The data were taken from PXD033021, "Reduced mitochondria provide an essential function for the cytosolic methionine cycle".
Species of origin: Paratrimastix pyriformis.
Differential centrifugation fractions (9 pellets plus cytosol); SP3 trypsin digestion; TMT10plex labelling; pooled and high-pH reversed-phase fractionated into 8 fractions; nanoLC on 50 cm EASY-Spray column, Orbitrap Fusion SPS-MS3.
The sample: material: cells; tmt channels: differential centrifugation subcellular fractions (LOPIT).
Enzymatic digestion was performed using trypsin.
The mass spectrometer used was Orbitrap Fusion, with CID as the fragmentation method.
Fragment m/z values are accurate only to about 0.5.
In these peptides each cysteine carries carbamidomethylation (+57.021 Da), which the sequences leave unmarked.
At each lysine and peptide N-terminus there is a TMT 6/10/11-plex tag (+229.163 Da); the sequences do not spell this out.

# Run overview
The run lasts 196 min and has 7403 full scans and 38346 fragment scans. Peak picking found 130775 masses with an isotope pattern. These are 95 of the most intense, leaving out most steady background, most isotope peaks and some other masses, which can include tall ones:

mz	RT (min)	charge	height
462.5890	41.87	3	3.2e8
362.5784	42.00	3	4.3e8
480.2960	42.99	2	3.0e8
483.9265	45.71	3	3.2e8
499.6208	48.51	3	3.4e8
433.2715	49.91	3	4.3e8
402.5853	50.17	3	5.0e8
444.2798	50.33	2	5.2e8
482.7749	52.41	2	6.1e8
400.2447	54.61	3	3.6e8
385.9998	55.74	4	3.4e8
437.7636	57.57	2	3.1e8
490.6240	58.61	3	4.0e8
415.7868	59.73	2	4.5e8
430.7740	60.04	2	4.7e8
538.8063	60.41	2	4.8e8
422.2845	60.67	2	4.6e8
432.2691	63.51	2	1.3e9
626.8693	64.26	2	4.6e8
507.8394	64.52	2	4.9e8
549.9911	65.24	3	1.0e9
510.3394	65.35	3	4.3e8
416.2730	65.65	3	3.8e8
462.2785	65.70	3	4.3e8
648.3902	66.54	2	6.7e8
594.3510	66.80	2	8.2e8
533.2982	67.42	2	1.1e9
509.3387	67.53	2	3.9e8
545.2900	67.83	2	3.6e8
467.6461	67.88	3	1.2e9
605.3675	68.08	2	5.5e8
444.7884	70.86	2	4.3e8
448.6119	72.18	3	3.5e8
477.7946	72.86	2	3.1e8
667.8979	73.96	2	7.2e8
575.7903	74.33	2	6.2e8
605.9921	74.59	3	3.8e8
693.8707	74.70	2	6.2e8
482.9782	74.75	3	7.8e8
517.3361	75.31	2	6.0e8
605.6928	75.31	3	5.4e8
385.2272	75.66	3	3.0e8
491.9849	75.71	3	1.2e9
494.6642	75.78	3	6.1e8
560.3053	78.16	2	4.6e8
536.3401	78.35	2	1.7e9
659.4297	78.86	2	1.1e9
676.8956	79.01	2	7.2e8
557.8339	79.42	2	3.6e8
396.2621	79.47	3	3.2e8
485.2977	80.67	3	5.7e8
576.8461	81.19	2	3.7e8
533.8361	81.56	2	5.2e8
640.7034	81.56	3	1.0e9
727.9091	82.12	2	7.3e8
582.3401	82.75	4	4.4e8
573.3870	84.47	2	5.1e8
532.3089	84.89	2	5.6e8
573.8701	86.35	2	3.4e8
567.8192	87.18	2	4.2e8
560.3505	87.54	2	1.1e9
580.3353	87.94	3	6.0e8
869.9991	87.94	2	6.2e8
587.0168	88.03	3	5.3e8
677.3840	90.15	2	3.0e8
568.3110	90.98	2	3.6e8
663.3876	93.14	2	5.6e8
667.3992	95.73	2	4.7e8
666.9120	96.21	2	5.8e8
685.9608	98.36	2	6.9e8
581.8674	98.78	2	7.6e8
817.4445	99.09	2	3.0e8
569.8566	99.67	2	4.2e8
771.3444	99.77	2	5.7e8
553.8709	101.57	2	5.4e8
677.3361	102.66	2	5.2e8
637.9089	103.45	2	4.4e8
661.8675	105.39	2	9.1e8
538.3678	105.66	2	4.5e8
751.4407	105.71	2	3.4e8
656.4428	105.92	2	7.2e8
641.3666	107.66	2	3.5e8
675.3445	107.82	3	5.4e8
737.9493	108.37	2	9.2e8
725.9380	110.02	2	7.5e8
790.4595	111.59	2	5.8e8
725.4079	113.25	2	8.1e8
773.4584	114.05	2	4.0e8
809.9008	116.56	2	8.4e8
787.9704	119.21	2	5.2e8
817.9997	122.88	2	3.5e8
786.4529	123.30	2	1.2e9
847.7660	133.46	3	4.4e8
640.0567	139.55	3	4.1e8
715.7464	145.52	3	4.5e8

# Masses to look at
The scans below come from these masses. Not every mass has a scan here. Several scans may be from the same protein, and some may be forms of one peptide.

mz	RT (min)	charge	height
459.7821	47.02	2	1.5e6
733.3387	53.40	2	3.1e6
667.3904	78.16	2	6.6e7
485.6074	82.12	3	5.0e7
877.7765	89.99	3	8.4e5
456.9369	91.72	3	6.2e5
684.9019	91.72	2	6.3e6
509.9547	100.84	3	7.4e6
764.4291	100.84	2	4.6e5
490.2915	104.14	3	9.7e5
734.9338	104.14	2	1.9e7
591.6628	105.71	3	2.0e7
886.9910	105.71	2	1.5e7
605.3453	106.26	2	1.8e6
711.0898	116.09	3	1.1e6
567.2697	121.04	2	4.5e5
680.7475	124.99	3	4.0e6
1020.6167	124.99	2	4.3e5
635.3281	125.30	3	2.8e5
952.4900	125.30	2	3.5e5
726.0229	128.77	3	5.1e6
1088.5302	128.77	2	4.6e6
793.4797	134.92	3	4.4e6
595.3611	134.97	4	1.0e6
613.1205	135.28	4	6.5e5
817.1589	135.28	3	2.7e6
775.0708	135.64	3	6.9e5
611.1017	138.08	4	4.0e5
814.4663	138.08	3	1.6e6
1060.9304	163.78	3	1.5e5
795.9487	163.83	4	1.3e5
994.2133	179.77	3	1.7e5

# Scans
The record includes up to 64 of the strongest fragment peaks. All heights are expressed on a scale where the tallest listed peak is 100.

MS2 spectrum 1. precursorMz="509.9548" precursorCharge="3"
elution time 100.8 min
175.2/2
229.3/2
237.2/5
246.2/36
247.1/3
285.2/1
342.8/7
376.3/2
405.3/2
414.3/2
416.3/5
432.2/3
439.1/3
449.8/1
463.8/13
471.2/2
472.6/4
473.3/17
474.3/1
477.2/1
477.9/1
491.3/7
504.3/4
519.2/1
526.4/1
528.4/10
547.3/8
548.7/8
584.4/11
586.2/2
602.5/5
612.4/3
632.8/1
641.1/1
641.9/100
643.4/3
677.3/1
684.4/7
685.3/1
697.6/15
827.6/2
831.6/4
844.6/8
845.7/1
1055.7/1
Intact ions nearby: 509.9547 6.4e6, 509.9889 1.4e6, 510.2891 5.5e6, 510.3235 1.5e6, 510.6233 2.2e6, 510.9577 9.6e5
Marked peaks:
m/z 246.2: y(2)
m/z 432.2: y(4)
m/z 547.3: y(5)
m/z 684.4: y(6)
m/z 342.8: y(6)++
m/z 831.6: y(7)
m/z 416.3: y(7)++
m/z 472.6: y(8)++
m/z 697.6: b(5)
m/z 844.6: b(6)
m/z 491.3: b(7)++
m/z 641.9: b(10)++
m/z 463.8: y(8)-H2O++
m/z 548.7: b(8)++ or y(10)-H2O++
m/z 584.4: b(4) or b(9)++
m/z 504.3: prec-H2O+++
m/z 685.3: y(6) iso1
m/z 845.7: b(6) iso1
Rank 1: LAGIIFHDADAR
Conf.: secure
Protein: Dephospho-CoA kinase (PAPYR_2187, A0ABQ8UT23)

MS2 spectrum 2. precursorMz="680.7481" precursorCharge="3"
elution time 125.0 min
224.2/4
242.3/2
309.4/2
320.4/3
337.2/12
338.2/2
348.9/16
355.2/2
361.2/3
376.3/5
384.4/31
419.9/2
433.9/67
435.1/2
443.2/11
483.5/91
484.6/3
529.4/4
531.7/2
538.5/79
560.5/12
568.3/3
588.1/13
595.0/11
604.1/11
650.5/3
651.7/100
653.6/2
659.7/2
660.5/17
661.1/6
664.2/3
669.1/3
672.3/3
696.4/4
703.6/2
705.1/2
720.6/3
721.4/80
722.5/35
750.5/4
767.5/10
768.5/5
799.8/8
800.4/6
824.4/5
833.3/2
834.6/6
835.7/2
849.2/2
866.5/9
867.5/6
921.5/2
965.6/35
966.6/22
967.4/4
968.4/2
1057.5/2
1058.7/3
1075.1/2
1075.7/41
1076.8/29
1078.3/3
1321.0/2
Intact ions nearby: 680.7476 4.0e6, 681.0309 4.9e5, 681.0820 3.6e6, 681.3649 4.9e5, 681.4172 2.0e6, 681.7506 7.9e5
Marked peaks:
m/z 376.3: y(1)
m/z 721.4: y(4)
m/z 361.2: y(4)++
m/z 834.6: y(5)
m/z 921.5: y(6)
m/z 1075.7: y(8)
m/z 538.5: y(8)++
m/z 588.1: y(9)++
m/z 568.3: b(4)
m/z 696.4: b(6)
m/z 348.9: b(6)++
m/z 767.5: b(7)
m/z 384.4: b(7)++
m/z 866.5: b(8)
m/z 433.9: b(8)++
m/z 965.6: b(9)
m/z 483.5: b(9)++
m/z 560.5: b(11)++
m/z 604.1: b(12)++
m/z 660.5: b(13)++
m/z 1058.7: y(8)-NH3
m/z 529.4: y(8)-H2O++
m/z 595.0: b(12)-H2O++
m/z 651.7: b(13)-H2O++
m/z 722.5: y(4) iso1
m/z 768.5: b(7) iso1
m/z 835.7: y(5) iso1
m/z 867.5: b(8) iso1
m/z 966.6: b(9) iso1
m/z 1076.8: y(8) iso1
Rank 1: AAPVAGAVVPGSLPTFK
Conf.: secure
Protein: GTP-binding nuclear protein (PAPYR_169, A0ABQ8UYU6)

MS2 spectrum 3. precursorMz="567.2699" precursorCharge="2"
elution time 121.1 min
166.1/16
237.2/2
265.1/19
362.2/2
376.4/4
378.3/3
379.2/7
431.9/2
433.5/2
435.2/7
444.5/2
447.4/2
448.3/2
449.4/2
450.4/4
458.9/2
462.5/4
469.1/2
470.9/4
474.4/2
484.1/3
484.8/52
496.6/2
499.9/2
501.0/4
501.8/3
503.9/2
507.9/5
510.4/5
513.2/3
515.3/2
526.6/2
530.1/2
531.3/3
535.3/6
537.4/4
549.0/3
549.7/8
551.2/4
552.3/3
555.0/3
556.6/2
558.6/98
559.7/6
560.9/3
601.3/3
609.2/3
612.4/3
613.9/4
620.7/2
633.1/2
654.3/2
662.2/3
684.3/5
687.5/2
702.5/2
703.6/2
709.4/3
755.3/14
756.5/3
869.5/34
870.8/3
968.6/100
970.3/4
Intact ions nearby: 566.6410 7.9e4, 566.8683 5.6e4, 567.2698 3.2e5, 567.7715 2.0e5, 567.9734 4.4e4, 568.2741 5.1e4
Marked peaks:
m/z 166.1: y(1)
m/z 265.1: y(2)
m/z 379.2: y(3)
m/z 450.4: y(4)
m/z 537.4: b(2)
m/z 684.3: b(3)
m/z 755.3: b(4)
m/z 869.5: b(5)
m/z 968.6: b(6)
m/z 362.2: y(3)-NH3
m/z 558.6: prec-H2O++
m/z 756.5: b(4) iso1
Rank 1: FCFANVM[Oxidation]
Conf.: secure
Protein: Copii-coated vesicle protein (PAPYR_4655, A0ABQ8UJE8)

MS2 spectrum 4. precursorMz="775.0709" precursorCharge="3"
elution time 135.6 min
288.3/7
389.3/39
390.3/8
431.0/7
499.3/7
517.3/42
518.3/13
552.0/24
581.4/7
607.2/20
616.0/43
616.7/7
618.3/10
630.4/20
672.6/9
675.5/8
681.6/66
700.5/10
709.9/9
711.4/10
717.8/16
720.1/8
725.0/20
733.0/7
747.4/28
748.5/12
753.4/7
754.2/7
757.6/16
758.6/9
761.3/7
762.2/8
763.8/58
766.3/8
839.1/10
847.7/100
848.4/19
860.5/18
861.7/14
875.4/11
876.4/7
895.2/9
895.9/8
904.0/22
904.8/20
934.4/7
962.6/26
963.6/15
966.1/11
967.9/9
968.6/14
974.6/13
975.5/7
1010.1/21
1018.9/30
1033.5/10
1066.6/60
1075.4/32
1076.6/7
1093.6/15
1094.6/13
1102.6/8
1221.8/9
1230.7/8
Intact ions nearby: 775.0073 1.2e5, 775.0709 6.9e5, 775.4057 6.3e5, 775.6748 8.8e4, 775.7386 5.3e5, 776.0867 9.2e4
Marked peaks: nothing assigned
Rank 1: no confident match

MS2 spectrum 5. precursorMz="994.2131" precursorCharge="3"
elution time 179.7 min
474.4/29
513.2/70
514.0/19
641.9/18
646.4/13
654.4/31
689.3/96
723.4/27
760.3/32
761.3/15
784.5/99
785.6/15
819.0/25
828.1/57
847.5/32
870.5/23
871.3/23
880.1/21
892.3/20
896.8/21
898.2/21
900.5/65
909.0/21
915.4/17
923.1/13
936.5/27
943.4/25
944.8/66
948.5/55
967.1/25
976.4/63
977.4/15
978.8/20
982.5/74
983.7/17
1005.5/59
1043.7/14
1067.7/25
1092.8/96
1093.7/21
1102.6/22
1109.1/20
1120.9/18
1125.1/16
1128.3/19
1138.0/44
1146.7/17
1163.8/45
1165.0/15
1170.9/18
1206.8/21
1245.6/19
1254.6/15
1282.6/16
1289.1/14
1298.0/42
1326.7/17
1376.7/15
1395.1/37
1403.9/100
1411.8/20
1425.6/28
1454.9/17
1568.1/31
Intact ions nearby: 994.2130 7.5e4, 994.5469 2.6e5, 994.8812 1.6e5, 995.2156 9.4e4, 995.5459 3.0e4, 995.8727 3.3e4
Marked peaks:
m/z 474.4: y(4)
m/z 689.3: y(6)
m/z 760.3: y(7)
m/z 847.5: y(8)
m/z 948.5: y(9)
m/z 1005.5: y(10)
m/z 1092.8: y(11)
m/z 1163.8: y(12)
m/z 1326.7: y(13)
m/z 513.2: b(3)
m/z 723.4: b(5)
m/z 870.5: b(6)
m/z 1454.9: b(12)
m/z 1568.1: b(13)
m/z 784.5: b(13)++
m/z 828.1: b(14)++
m/z 944.8: b(16)++
m/z 1067.7: b(19)++
m/z 1146.7: b(21)++
m/z 1298.0: b(24)++
m/z 1403.9: b(26)++
m/z 819.0: b(14)-H2O++
m/z 900.5: b(15)-H2O++
m/z 761.3: y(7) iso1
m/z 1093.7: y(11) iso1
m/z 1165.0: y(12) iso1
Rank 1: LGIPLFIGELGDLSYASGTSASQSLVR
Conf.: secure
Protein: Glycoside hydrolase family 5 domain-containing protein (PAPYR_4874, A0ABQ8URF9)

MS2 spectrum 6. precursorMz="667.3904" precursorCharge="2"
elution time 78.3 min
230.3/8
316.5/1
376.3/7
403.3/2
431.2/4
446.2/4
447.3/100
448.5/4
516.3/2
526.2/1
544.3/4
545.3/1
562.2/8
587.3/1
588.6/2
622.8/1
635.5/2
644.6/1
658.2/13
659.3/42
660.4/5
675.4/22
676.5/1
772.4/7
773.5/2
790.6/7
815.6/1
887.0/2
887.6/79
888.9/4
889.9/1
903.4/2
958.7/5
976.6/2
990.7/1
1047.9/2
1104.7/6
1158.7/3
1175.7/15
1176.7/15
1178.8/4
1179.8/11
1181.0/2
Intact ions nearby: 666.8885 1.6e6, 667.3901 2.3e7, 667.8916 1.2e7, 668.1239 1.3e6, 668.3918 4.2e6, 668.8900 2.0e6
Marked peaks:
m/z 376.3: y(1)
m/z 447.3: y(2)
m/z 562.2: y(3)
m/z 675.4: y(4)
m/z 790.6: y(5)
m/z 903.4: y(6)
m/z 431.2: b(3)
m/z 659.3: b(5)
m/z 887.6: b(7)
m/z 958.7: b(8)
m/z 658.2: prec-H2O++
m/z 448.5: y(2) iso1
m/z 660.4: b(5) iso1
m/z 676.5: y(4) iso1
Rank 1: GGSLDIDAK
Conf.: secure
Protein: Copii-coated vesicle protein (PAPYR_4655, A0ABQ8UJE8)

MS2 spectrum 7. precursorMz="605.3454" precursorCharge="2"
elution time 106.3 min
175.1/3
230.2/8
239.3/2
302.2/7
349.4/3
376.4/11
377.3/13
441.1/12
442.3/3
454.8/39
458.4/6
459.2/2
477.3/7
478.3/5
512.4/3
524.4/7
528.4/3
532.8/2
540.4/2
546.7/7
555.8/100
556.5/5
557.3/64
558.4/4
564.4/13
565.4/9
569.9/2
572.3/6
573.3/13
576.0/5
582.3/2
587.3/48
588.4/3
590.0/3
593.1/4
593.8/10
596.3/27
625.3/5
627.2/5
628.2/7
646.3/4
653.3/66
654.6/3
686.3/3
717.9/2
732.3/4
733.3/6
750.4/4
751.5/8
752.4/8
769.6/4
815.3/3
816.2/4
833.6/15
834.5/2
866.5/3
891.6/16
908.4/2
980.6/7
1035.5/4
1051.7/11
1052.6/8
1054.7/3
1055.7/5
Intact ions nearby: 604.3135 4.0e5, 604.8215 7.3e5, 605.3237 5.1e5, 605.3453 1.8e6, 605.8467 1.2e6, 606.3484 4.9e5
Marked peaks:
m/z 302.2: y(3)
m/z 458.4: y(4)
m/z 557.3: y(5)
m/z 686.3: y(6)
m/z 833.6: y(7)
m/z 377.3: b(1)
m/z 524.4: b(2)
m/z 653.3: b(3)
m/z 454.8: b(5)++
m/z 891.6: b(5)-NH3
m/z 625.3: a(3)
m/z 596.3: prec-H2O++
m/z 459.2: y(4) iso1
m/z 558.4: y(5) iso1
m/z 834.5: y(7) iso1
Rank 1: FFEVRPSV
Conf.: secure
Protein: Copii-coated vesicle protein (PAPYR_4655, A0ABQ8UJE8)

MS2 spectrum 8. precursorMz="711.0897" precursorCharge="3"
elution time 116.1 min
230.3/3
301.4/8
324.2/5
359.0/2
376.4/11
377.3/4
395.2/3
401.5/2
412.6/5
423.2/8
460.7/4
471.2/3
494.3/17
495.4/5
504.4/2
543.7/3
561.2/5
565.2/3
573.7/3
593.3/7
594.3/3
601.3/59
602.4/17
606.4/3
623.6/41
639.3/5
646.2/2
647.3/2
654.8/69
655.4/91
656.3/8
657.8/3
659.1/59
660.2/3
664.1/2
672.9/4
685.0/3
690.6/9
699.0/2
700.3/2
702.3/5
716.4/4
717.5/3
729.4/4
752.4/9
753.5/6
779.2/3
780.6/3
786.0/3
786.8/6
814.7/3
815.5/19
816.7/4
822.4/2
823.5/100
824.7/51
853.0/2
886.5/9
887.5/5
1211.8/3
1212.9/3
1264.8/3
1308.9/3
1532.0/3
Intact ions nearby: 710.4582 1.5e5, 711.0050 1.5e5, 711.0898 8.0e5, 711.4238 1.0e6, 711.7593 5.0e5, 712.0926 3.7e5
Marked peaks:
m/z 376.4: y(1)
m/z 504.4: y(2)
m/z 601.3: y(3)
m/z 716.4: y(4)
m/z 815.5: y(5)
m/z 886.5: y(6)
m/z 1211.8: y(9)
m/z 606.4: y(9)++
m/z 1308.9: y(10)
m/z 654.8: y(10)++
m/z 690.6: y(11)++
m/z 471.2: b(3)
m/z 639.3: b(5)
m/z 752.4: b(6)
m/z 823.5: b(7)
m/z 460.7: b(8)++
m/z 623.6: b(11)++
m/z 659.1: b(12)++
m/z 814.7: b(15)++
m/z 602.4: y(3) iso1
m/z 753.5: b(6) iso1
m/z 816.7: y(5) iso1
m/z 887.5: y(6) iso1
Rank 1: VAAPALAPPEVAVDPQK
Conf.: secure
Protein: GTP-binding nuclear protein (PAPYR_169, A0ABQ8UYU6)

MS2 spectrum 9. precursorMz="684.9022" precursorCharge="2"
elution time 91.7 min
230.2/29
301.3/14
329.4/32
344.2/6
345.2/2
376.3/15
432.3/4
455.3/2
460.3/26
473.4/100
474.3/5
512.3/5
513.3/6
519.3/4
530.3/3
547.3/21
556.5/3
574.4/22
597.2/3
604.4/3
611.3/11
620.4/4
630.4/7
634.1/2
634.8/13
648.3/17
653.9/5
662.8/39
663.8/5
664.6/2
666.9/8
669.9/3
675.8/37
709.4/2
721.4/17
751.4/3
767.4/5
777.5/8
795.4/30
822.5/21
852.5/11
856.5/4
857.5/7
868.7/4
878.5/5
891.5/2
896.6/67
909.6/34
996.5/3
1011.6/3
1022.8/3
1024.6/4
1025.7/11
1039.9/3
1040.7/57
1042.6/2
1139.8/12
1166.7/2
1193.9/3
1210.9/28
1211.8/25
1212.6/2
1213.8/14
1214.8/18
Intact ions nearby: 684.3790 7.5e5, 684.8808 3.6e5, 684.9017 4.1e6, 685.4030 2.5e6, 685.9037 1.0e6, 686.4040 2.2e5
Marked peaks:
m/z 376.3: y(1)
m/z 473.4: y(2)
m/z 574.4: y(3)
m/z 721.4: y(4)
m/z 822.5: y(5)
m/z 909.6: y(6)
m/z 1040.7: y(7)
m/z 329.4: b(1)
m/z 460.3: b(2)
m/z 547.3: b(3)
m/z 648.3: b(4)
m/z 795.4: b(5)
m/z 896.6: b(6)
m/z 455.3: y(2)-H2O
m/z 556.5: y(3)-H2O
m/z 891.5: y(6)-H2O
m/z 530.3: b(3)-NH3
m/z 630.4: b(4)-H2O
m/z 777.5: b(5)-H2O
m/z 878.5: b(6)-H2O
m/z 301.3: a(1)
m/z 432.3: a(2)
m/z 519.3: a(3)
m/z 620.4: a(4)
m/z 767.4: a(5)
m/z 675.8: prec-H2O++
m/z 474.3: y(2) iso1
Rank 1: VMSTFTPK
Conf.: secure
Protein: Copii-coated vesicle protein (PAPYR_4655, A0ABQ8UJE8)

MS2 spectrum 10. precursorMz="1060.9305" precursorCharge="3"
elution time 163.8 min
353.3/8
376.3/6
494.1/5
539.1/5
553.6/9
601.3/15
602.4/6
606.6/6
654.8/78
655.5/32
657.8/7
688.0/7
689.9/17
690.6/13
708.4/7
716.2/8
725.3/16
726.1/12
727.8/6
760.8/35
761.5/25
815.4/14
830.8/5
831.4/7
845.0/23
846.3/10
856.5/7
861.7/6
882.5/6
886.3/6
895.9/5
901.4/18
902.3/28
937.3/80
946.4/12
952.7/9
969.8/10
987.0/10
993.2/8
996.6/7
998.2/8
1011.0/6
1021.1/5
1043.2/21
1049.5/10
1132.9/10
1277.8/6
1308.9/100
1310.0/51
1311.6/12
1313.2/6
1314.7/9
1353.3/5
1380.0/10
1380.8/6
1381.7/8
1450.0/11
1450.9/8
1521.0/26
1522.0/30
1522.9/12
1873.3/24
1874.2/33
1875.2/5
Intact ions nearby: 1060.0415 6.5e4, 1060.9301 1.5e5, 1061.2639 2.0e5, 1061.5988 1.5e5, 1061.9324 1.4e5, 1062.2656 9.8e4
Relative to scan 8, the neutral mass is about 1049.52 Da heavier. The peaks in common include scan 8's y(1), y(3), y(5), y(9)++, y(10), y(10)++ and y(11)++. Shifted by that mass: scan 8's b(3) to 1521.0 (b(12) here), b(7) to 1873.3 (b(16) here).
Marked peaks:
m/z 376.3: y(1)
m/z 601.3: y(3)
m/z 815.4: y(5)
m/z 606.6: y(9)++
m/z 1308.9: y(10)
m/z 654.8: y(10)++
m/z 1380.0: y(11)
m/z 690.6: y(11)++
m/z 831.4: y(14)++
m/z 902.3: y(16)++
m/z 856.5: b(6)
m/z 969.8: b(7)
m/z 1132.9: b(8)
m/z 1450.0: b(11)
m/z 1521.0: b(12)
m/z 845.0: b(14)++
m/z 1873.3: b(16)
m/z 937.3: b(16)++
m/z 952.7: b(7)-NH3
m/z 602.4: y(3) iso1
m/z 1310.0: y(10) iso1
m/z 1380.8: y(11) iso1
m/z 1450.9: b(11) iso1
m/z 1522.0: b(12) iso1
m/z 1874.2: b(16) iso1
Rank 1: LIGDNNLYFVAAPALAPPEVAVDPQK
Conf.: secure
Protein: GTP-binding nuclear protein (PAPYR_169, A0ABQ8UYU6)

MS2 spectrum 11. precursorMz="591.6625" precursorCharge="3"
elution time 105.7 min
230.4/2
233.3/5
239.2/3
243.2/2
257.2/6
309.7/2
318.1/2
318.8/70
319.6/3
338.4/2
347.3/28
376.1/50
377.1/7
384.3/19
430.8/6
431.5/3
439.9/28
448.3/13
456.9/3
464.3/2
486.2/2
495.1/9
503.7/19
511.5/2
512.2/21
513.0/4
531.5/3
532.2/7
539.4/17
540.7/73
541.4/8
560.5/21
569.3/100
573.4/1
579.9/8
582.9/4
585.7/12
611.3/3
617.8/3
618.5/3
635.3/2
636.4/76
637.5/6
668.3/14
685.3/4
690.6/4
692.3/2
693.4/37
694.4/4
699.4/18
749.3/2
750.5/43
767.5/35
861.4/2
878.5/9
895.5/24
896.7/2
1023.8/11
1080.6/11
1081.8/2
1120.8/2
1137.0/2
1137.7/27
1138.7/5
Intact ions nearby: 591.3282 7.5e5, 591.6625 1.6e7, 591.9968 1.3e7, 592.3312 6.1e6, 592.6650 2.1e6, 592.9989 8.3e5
Marked peaks:
m/z 539.4: y(2)
m/z 636.4: y(3)
m/z 318.8: y(3)++
m/z 693.4: y(4)
m/z 347.3: y(4)++
m/z 750.5: y(5)
m/z 878.5: y(6)
m/z 439.9: y(6)++
m/z 464.3: b(2)
m/z 611.3: b(3)
m/z 668.3: b(4)
m/z 767.5: b(5)
m/z 384.3: b(5)++
m/z 895.5: b(6)
m/z 448.3: b(6)++
m/z 512.2: b(7)++
m/z 1080.6: b(8)
m/z 540.7: b(8)++
m/z 1137.7: b(9)
m/z 569.3: b(9)++
m/z 617.8: b(10)++
m/z 560.5: b(9)-H2O++
m/z 376.1: y(5)++ or y(1)
m/z 585.7: prec-H2O+++
m/z 637.5: y(3) iso1
m/z 694.4: y(4) iso1
m/z 896.7: b(6) iso1
m/z 1081.8: b(8) iso1
m/z 1138.7: b(9) iso1
Rank 1: FSFGVQQGGPYK
Conf.: secure
Protein: Copii-coated vesicle protein (PAPYR_4655, A0ABQ8UJE8)

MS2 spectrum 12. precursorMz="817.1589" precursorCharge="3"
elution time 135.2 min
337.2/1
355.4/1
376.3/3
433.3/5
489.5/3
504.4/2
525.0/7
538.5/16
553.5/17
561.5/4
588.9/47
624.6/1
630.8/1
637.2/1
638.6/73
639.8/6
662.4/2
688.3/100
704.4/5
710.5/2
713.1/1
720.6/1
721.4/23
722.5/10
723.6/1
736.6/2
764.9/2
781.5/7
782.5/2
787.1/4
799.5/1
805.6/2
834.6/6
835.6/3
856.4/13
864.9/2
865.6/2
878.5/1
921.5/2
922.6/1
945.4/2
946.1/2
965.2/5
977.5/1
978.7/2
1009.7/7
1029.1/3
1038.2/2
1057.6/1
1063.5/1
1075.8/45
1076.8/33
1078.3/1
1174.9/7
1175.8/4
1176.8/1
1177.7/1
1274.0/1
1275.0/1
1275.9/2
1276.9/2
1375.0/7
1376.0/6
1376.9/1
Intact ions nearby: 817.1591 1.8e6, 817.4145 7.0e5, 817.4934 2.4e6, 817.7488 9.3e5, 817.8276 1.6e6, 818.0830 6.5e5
Compared with scan 2, the neutral mass is about 409.23 Da heavier. Recurring here: scan 2's y(1), y(4), y(5), y(8) and y(8)++. Moved by the same mass, divided by the ion's charge: scan 2's b(6)++ to 553.5 (b(11)++ here), b(7)++ to 588.9 (b(12)++ here), b(8) to 1275.9 (b(13) here), b(8)++ to 638.6 (b(13)++ here), b(9) to 1375.0 (b(14) here).
Marked peaks:
m/z 376.3: y(1)
m/z 721.4: y(4)
m/z 834.6: y(5)
m/z 978.7: y(7)
m/z 1075.8: y(8)
m/z 538.5: y(8)++
m/z 1174.9: y(9)
m/z 781.5: b(7)
m/z 553.5: b(11)++
m/z 588.9: b(12)++
m/z 1275.9: b(13)
m/z 638.6: b(13)++
m/z 1375.0: b(14)
m/z 688.3: b(14)++
m/z 856.4: b(18)-H2O++
m/z 722.5: y(4) iso1
m/z 782.5: b(7) iso1
m/z 835.6: y(5) iso1
m/z 1076.8: y(8) iso1
m/z 1175.8: y(9) iso1
m/z 1276.9: b(13) iso1
m/z 1376.0: b(14) iso1
Rank 1: AAAPVAAPVAGAVVPGSLPTFK
Conf.: secure
Protein: GTP-binding nuclear protein (PAPYR_169, A0ABQ8UYU6)

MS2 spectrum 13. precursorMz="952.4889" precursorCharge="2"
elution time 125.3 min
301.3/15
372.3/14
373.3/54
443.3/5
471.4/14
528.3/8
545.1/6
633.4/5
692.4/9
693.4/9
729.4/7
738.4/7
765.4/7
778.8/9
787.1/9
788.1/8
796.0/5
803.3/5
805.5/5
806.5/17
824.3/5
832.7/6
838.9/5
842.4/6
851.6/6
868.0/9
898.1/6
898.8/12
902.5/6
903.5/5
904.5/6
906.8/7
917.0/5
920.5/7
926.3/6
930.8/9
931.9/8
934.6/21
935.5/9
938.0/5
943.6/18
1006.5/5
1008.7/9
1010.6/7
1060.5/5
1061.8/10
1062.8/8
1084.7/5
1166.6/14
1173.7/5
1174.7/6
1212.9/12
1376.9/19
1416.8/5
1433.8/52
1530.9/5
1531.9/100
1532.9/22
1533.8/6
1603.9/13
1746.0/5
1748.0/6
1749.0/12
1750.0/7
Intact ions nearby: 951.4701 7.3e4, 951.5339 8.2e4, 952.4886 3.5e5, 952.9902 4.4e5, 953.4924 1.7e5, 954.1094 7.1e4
Marked peaks:
m/z 373.3: y(3)
m/z 692.4: y(6)
m/z 1006.5: y(8)
m/z 1166.6: y(9)
m/z 1376.9: y(11)
m/z 1433.8: y(12)
m/z 1603.9: y(14)
m/z 301.3: b(1)
m/z 372.3: b(2)
m/z 471.4: b(3)
m/z 528.3: b(4)
m/z 738.4: b(6)
m/z 898.8: b(7)
m/z 1084.7: b(8)
m/z 1212.9: b(9)
m/z 1531.9: b(12)
m/z 443.3: a(3)
m/z 943.6: prec-H2O++
Rank 1: AAVGPICWQGFDPTR
Conf.: secure
Protein: Ribosome-binding protein 1 (PAPYR_9433, A0ABQ8UE16)

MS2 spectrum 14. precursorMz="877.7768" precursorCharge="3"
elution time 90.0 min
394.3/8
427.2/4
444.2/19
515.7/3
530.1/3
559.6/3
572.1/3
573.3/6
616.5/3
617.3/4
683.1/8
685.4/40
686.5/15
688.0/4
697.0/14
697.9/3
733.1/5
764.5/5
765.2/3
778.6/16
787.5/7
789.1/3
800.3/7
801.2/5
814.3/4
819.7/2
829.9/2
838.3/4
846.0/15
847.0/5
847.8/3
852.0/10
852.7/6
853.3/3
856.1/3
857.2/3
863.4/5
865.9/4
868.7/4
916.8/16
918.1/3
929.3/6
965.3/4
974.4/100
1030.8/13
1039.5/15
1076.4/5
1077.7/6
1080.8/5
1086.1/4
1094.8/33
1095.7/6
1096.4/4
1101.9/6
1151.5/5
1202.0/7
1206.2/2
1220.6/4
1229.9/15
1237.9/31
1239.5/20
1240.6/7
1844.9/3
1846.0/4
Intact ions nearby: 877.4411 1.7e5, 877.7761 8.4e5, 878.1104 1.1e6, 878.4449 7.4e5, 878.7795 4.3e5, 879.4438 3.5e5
Marked peaks:
m/z 444.2: y(4)
m/z 685.4: y(6)
m/z 800.3: y(7)
m/z 929.3: y(8)
m/z 1076.4: y(9)
m/z 1239.5: y(10)
m/z 1844.9: y(16)
m/z 787.5: b(3)
m/z 394.3: b(3)++
m/z 573.3: b(7)++
m/z 697.0: b(9)++
m/z 778.6: b(10)++
m/z 852.0: b(11)++
m/z 916.8: b(12)++
m/z 974.4: b(13)++
m/z 1030.8: b(14)++
m/z 1094.8: b(15)++
m/z 427.2: y(4)-NH3
m/z 688.0: b(9)-H2O++
m/z 686.5: y(6) iso1
m/z 801.2: y(7) iso1
m/z 1240.6: y(10) iso1
m/z 1846.0: y(16) iso1
Rank 1: TVKPSSSSCYFEDLQPGDR
Conf.: secure
Protein: Copii-coated vesicle protein (PAPYR_4655, A0ABQ8UJE8)

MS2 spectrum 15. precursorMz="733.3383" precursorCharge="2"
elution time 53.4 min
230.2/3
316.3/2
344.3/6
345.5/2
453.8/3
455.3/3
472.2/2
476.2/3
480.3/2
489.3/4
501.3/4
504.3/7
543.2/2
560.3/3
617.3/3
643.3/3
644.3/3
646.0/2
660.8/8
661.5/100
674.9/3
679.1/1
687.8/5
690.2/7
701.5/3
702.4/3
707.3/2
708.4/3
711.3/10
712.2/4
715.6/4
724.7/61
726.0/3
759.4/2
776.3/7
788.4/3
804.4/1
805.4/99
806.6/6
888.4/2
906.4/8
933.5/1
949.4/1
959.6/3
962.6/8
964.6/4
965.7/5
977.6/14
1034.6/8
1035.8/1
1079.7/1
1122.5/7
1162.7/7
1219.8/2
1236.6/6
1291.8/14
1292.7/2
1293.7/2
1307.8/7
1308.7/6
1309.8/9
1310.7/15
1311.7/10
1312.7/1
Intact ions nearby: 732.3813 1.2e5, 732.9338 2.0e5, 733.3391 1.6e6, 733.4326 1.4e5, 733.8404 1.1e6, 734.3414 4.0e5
Marked peaks:
m/z 489.3: y(4)
m/z 560.3: y(5)
m/z 661.5: y(6)
m/z 776.3: y(7)
m/z 962.6: y(8)
m/z 1122.5: y(9)
m/z 344.3: b(1)
m/z 504.3: b(2)
m/z 690.2: b(3)
m/z 805.4: b(4)
m/z 906.4: b(5)
m/z 977.6: b(6)
m/z 1034.6: b(7)
m/z 1162.7: b(8)
m/z 1291.8: b(9)
m/z 643.3: y(6)-H2O
m/z 788.4: b(4)-NH3
m/z 959.6: b(6)-H2O
m/z 476.2: a(2)
m/z 724.7: prec-H2O++
m/z 1292.7: b(9) iso1
Rank 1: NCWDTAGQER
Conf.: secure
Protein: GTP-binding nuclear protein (PAPYR_169, A0ABQ8UYU6)

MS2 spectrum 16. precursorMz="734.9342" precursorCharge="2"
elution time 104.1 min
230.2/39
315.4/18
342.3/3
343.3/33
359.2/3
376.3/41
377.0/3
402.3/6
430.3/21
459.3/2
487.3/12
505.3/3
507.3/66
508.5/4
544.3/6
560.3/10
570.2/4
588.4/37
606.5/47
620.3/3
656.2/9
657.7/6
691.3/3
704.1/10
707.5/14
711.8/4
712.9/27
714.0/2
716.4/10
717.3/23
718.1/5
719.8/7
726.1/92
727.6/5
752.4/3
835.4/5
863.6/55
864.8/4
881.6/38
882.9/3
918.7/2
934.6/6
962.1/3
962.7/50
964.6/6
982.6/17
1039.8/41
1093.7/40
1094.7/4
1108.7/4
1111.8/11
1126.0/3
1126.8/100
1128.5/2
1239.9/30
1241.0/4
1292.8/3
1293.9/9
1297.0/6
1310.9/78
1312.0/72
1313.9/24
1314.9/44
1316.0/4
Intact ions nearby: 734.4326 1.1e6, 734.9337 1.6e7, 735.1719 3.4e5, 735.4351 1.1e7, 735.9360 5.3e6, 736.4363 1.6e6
Marked peaks:
m/z 376.3: y(1)
m/z 507.3: y(2)
m/z 606.5: y(3)
m/z 881.6: y(5)
m/z 982.6: y(6)
m/z 1039.8: y(7)
m/z 1126.8: y(8)
m/z 343.3: b(1)
m/z 430.3: b(2)
m/z 487.3: b(3)
m/z 588.4: b(4)
m/z 863.6: b(6)
m/z 962.7: b(7)
m/z 1093.7: b(8)
m/z 964.6: y(6)-H2O
m/z 1108.7: y(8)-H2O
m/z 315.4: a(1)
m/z 402.3: a(2)
m/z 459.3: a(3)
m/z 707.5: a(5)
m/z 934.6: a(7)
m/z 726.1: prec-H2O++
m/z 508.5: y(2) iso1
m/z 1094.7: b(8) iso1
Rank 1: LSGTFQVMK
Conf.: secure
Protein: Copii-coated vesicle protein (PAPYR_4655, A0ABQ8UJE8)

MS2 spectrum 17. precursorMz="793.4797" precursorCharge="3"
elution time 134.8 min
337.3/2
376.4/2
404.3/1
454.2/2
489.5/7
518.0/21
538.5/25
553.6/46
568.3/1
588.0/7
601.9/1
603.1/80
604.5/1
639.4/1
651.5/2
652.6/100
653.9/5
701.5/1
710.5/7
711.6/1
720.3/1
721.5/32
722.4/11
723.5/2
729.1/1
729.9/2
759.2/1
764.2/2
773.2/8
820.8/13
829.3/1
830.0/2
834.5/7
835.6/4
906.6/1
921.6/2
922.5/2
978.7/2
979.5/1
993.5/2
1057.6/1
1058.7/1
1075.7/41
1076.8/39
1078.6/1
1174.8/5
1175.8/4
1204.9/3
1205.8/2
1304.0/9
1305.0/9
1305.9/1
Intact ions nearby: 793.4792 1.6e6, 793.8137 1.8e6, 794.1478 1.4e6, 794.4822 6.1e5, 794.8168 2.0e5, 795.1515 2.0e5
Against scan 12, the neutral mass is about 71.04 Da lighter. The peaks in common include that scan's y(4), y(5), y(8), y(8)++ and y(9). Moved by the same mass, divided by the ion's charge: scan 12's b(7) to 710.5 (b(6) here), b(11)++ to 518.0 (b(10)++ here), b(12)++ to 553.6 (b(11)++ here), b(13) to 1204.9 (b(12) here), b(13)++ to 603.1 (b(12)++ here).
Marked peaks:
m/z 721.5: y(4)
m/z 834.5: y(5)
m/z 921.6: y(6)
m/z 1075.7: y(8)
m/z 538.5: y(8)++
m/z 1174.8: y(9)
m/z 588.0: y(9)++
m/z 710.5: b(6)
m/z 518.0: b(10)++
m/z 553.6: b(11)++
m/z 1204.9: b(12)
m/z 603.1: b(12)++
m/z 1304.0: b(13)
m/z 652.6: b(13)++
m/z 773.2: b(16)++
m/z 764.2: b(16)-H2O++
m/z 820.8: b(17)-H2O++
m/z 711.6: b(6) iso1
m/z 722.4: y(4) iso1
m/z 835.6: y(5) iso1
m/z 922.5: y(6) iso1
m/z 1175.8: y(9) iso1
m/z 1205.8: b(12) iso1
m/z 1305.0: b(13) iso1
Rank 1: AAPVAAPVAGAVVPGSLPTFK
Conf.: secure
Protein: GTP-binding nuclear protein (PAPYR_169, A0ABQ8UYU6)

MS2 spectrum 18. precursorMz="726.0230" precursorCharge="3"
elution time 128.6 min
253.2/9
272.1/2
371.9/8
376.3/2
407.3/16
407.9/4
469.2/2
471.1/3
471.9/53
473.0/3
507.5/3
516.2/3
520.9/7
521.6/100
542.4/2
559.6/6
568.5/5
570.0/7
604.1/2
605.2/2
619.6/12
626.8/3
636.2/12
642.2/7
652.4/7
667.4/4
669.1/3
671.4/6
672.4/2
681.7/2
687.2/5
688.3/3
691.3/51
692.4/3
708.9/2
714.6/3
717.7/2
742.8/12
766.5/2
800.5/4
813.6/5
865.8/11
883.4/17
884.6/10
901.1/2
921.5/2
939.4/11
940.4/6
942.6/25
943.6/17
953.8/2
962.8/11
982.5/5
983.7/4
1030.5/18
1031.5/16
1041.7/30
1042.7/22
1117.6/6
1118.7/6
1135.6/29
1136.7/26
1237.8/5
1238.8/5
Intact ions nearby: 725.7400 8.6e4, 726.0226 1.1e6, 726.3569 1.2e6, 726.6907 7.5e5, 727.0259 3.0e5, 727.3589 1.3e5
Marked peaks:
m/z 253.2: y(2)
m/z 469.2: y(4)
m/z 939.4: y(8)
m/z 1135.6: y(10)
m/z 542.4: b(3)
m/z 671.4: b(4)
m/z 371.9: b(5)++
m/z 813.6: b(6)
m/z 407.3: b(6)++
m/z 942.6: b(7)
m/z 471.9: b(7)++
m/z 1041.7: b(8)
m/z 521.6: b(8)++
m/z 570.0: b(9)++
m/z 1237.8: b(10)
m/z 619.6: b(10)++
m/z 962.8: b(16)++
m/z 921.5: y(8)-H2O
m/z 672.4: b(4) iso1
m/z 940.4: y(8) iso1
m/z 943.6: b(7) iso1
m/z 1042.7: b(8) iso1
m/z 1136.7: y(10) iso1
m/z 1238.8: b(10) iso1
Rank 1: QIAEAAEVPVPEDESEFS
Conf.: secure
Protein: GTP-binding nuclear protein (PAPYR_169, A0ABQ8UYU6)

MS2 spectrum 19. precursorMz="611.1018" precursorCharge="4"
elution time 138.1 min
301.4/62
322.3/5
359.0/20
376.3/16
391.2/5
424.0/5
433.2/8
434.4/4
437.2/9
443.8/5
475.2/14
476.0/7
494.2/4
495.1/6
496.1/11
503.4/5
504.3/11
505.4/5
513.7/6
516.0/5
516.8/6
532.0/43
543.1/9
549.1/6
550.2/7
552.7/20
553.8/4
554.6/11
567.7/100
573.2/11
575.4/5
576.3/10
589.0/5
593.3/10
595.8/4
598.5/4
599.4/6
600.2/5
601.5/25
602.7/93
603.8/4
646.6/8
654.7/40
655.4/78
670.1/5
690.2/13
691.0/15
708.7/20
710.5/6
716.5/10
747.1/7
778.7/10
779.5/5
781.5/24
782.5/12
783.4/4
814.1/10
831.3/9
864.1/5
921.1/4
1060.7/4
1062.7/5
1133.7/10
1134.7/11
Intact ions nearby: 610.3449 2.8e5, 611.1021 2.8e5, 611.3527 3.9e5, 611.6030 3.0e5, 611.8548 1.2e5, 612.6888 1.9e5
Relative to scan 8, the neutral mass is about 310.13 Da heavier. Shared peaks include scan 8's y(1), y(2), y(3), y(4), y(10)++ and y(11)++. Moved by the same mass, divided by the ion's charge: scan 8's b(3) to 781.5 (b(5) here), b(6) to 1062.7 (b(8) here), b(7) to 1133.7 (b(9) here), b(11)++ to 778.7 (b(13)++ here), b(12)++ to 814.1 (b(14)++ here).
Marked peaks:
m/z 376.3: y(1)
m/z 504.3: y(2)
m/z 601.5: y(3)
m/z 301.4: y(3)++
m/z 716.5: y(4)
m/z 359.0: y(4)++
m/z 443.8: y(6)++
m/z 654.7: y(10)++
m/z 690.2: y(11)++
m/z 747.1: y(12)++
m/z 831.3: y(14)++
m/z 710.5: b(4)
m/z 781.5: b(5)
m/z 1062.7: b(8)
m/z 532.0: b(8)++
m/z 1133.7: b(9)
m/z 567.7: b(9)++
m/z 778.7: b(13)++
m/z 814.1: b(14)++
m/z 921.1: b(16)++
m/z 505.4: y(2) iso1
Rank 1: YFVAAPALAPPEVAVDPQK
Conf.: secure
Protein: GTP-binding nuclear protein (PAPYR_169, A0ABQ8UYU6)

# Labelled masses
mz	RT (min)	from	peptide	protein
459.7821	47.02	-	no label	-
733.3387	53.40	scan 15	NCWDTAGQER	GTP-binding nuclear protein (A0ABQ8UYU6)
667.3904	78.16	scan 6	GGSLDIDAK	Copii-coated vesicle protein (A0ABQ8UJE8)
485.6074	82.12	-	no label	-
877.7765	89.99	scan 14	TVKPSSSSCYFEDLQPGDR	Copii-coated vesicle protein (A0ABQ8UJE8)
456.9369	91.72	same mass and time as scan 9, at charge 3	VMSTFTPK	Copii-coated vesicle protein (A0ABQ8UJE8)
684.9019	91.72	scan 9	VMSTFTPK	Copii-coated vesicle protein (A0ABQ8UJE8)
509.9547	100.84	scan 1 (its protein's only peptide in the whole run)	LAGIIFHDADAR	Dephospho-CoA kinase (A0ABQ8UT23) (rests on one peptide)
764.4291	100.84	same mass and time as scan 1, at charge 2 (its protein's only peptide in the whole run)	LAGIIFHDADAR	Dephospho-CoA kinase (A0ABQ8UT23) (rests on one peptide)
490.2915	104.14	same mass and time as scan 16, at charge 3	LSGTFQVMK	Copii-coated vesicle protein (A0ABQ8UJE8)
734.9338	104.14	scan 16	LSGTFQVMK	Copii-coated vesicle protein (A0ABQ8UJE8)
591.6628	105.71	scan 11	FSFGVQQGGPYK	Copii-coated vesicle protein (A0ABQ8UJE8)
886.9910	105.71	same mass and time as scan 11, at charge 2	FSFGVQQGGPYK	Copii-coated vesicle protein (A0ABQ8UJE8)
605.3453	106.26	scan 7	FFEVRPSV	Copii-coated vesicle protein (A0ABQ8UJE8)
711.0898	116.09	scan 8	VAAPALAPPEVAVDPQK	GTP-binding nuclear protein (A0ABQ8UYU6)
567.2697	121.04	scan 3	FCFANVM[Oxidation]	Copii-coated vesicle protein (A0ABQ8UJE8)
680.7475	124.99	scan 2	AAPVAGAVVPGSLPTFK	GTP-binding nuclear protein (A0ABQ8UYU6)
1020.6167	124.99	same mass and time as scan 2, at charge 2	AAPVAGAVVPGSLPTFK	GTP-binding nuclear protein (A0ABQ8UYU6)
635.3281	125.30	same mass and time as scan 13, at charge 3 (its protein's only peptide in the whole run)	AAVGPICWQGFDPTR	Ribosome-binding protein 1 (A0ABQ8UE16) (rests on one peptide)
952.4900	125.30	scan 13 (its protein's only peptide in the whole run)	AAVGPICWQGFDPTR	Ribosome-binding protein 1 (A0ABQ8UE16) (rests on one peptide)
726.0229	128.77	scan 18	QIAEAAEVPVPEDESEFS	GTP-binding nuclear protein (A0ABQ8UYU6)
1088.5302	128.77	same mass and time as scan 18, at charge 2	QIAEAAEVPVPEDESEFS	GTP-binding nuclear protein (A0ABQ8UYU6)
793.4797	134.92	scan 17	AAPVAAPVAGAVVPGSLPTFK	GTP-binding nuclear protein (A0ABQ8UYU6)
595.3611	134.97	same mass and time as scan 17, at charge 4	AAPVAAPVAGAVVPGSLPTFK	GTP-binding nuclear protein (A0ABQ8UYU6)
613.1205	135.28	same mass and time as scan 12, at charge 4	AAAPVAAPVAGAVVPGSLPTFK	GTP-binding nuclear protein (A0ABQ8UYU6)
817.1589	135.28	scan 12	AAAPVAAPVAGAVVPGSLPTFK	GTP-binding nuclear protein (A0ABQ8UYU6)
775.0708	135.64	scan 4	no label	-
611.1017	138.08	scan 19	YFVAAPALAPPEVAVDPQK	GTP-binding nuclear protein (A0ABQ8UYU6)
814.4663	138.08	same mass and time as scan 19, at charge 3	YFVAAPALAPPEVAVDPQK	GTP-binding nuclear protein (A0ABQ8UYU6)
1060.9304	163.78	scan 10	LIGDNNLYFVAAPALAPPEVAVDPQK	GTP-binding nuclear protein (A0ABQ8UYU6)
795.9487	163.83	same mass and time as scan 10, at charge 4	LIGDNNLYFVAAPALAPPEVAVDPQK	GTP-binding nuclear protein (A0ABQ8UYU6)
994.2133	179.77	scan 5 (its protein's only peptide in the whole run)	LGIPLFIGELGDLSYASGTSASQSLVR	Glycoside hydrolase family 5 domain-containing protein (A0ABQ8URF9) (rests on one peptide)

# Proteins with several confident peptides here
- Scans 2, 8, 10, 12, 15, 17, 18 and 19: 8 peptides of GTP-binding nuclear protein (PAPYR_169, A0ABQ8UYU6). These scans cover residues 15-36, 86-95, 192-217 and 224-241 of its 241 residues.
- Scans 3, 6, 7, 9, 11, 14 and 16: 7 peptides of Copii-coated vesicle protein (PAPYR_4655, A0ABQ8UJE8). These scans cover residues 22-58, 78-102 and 189-196 of its 196 residues.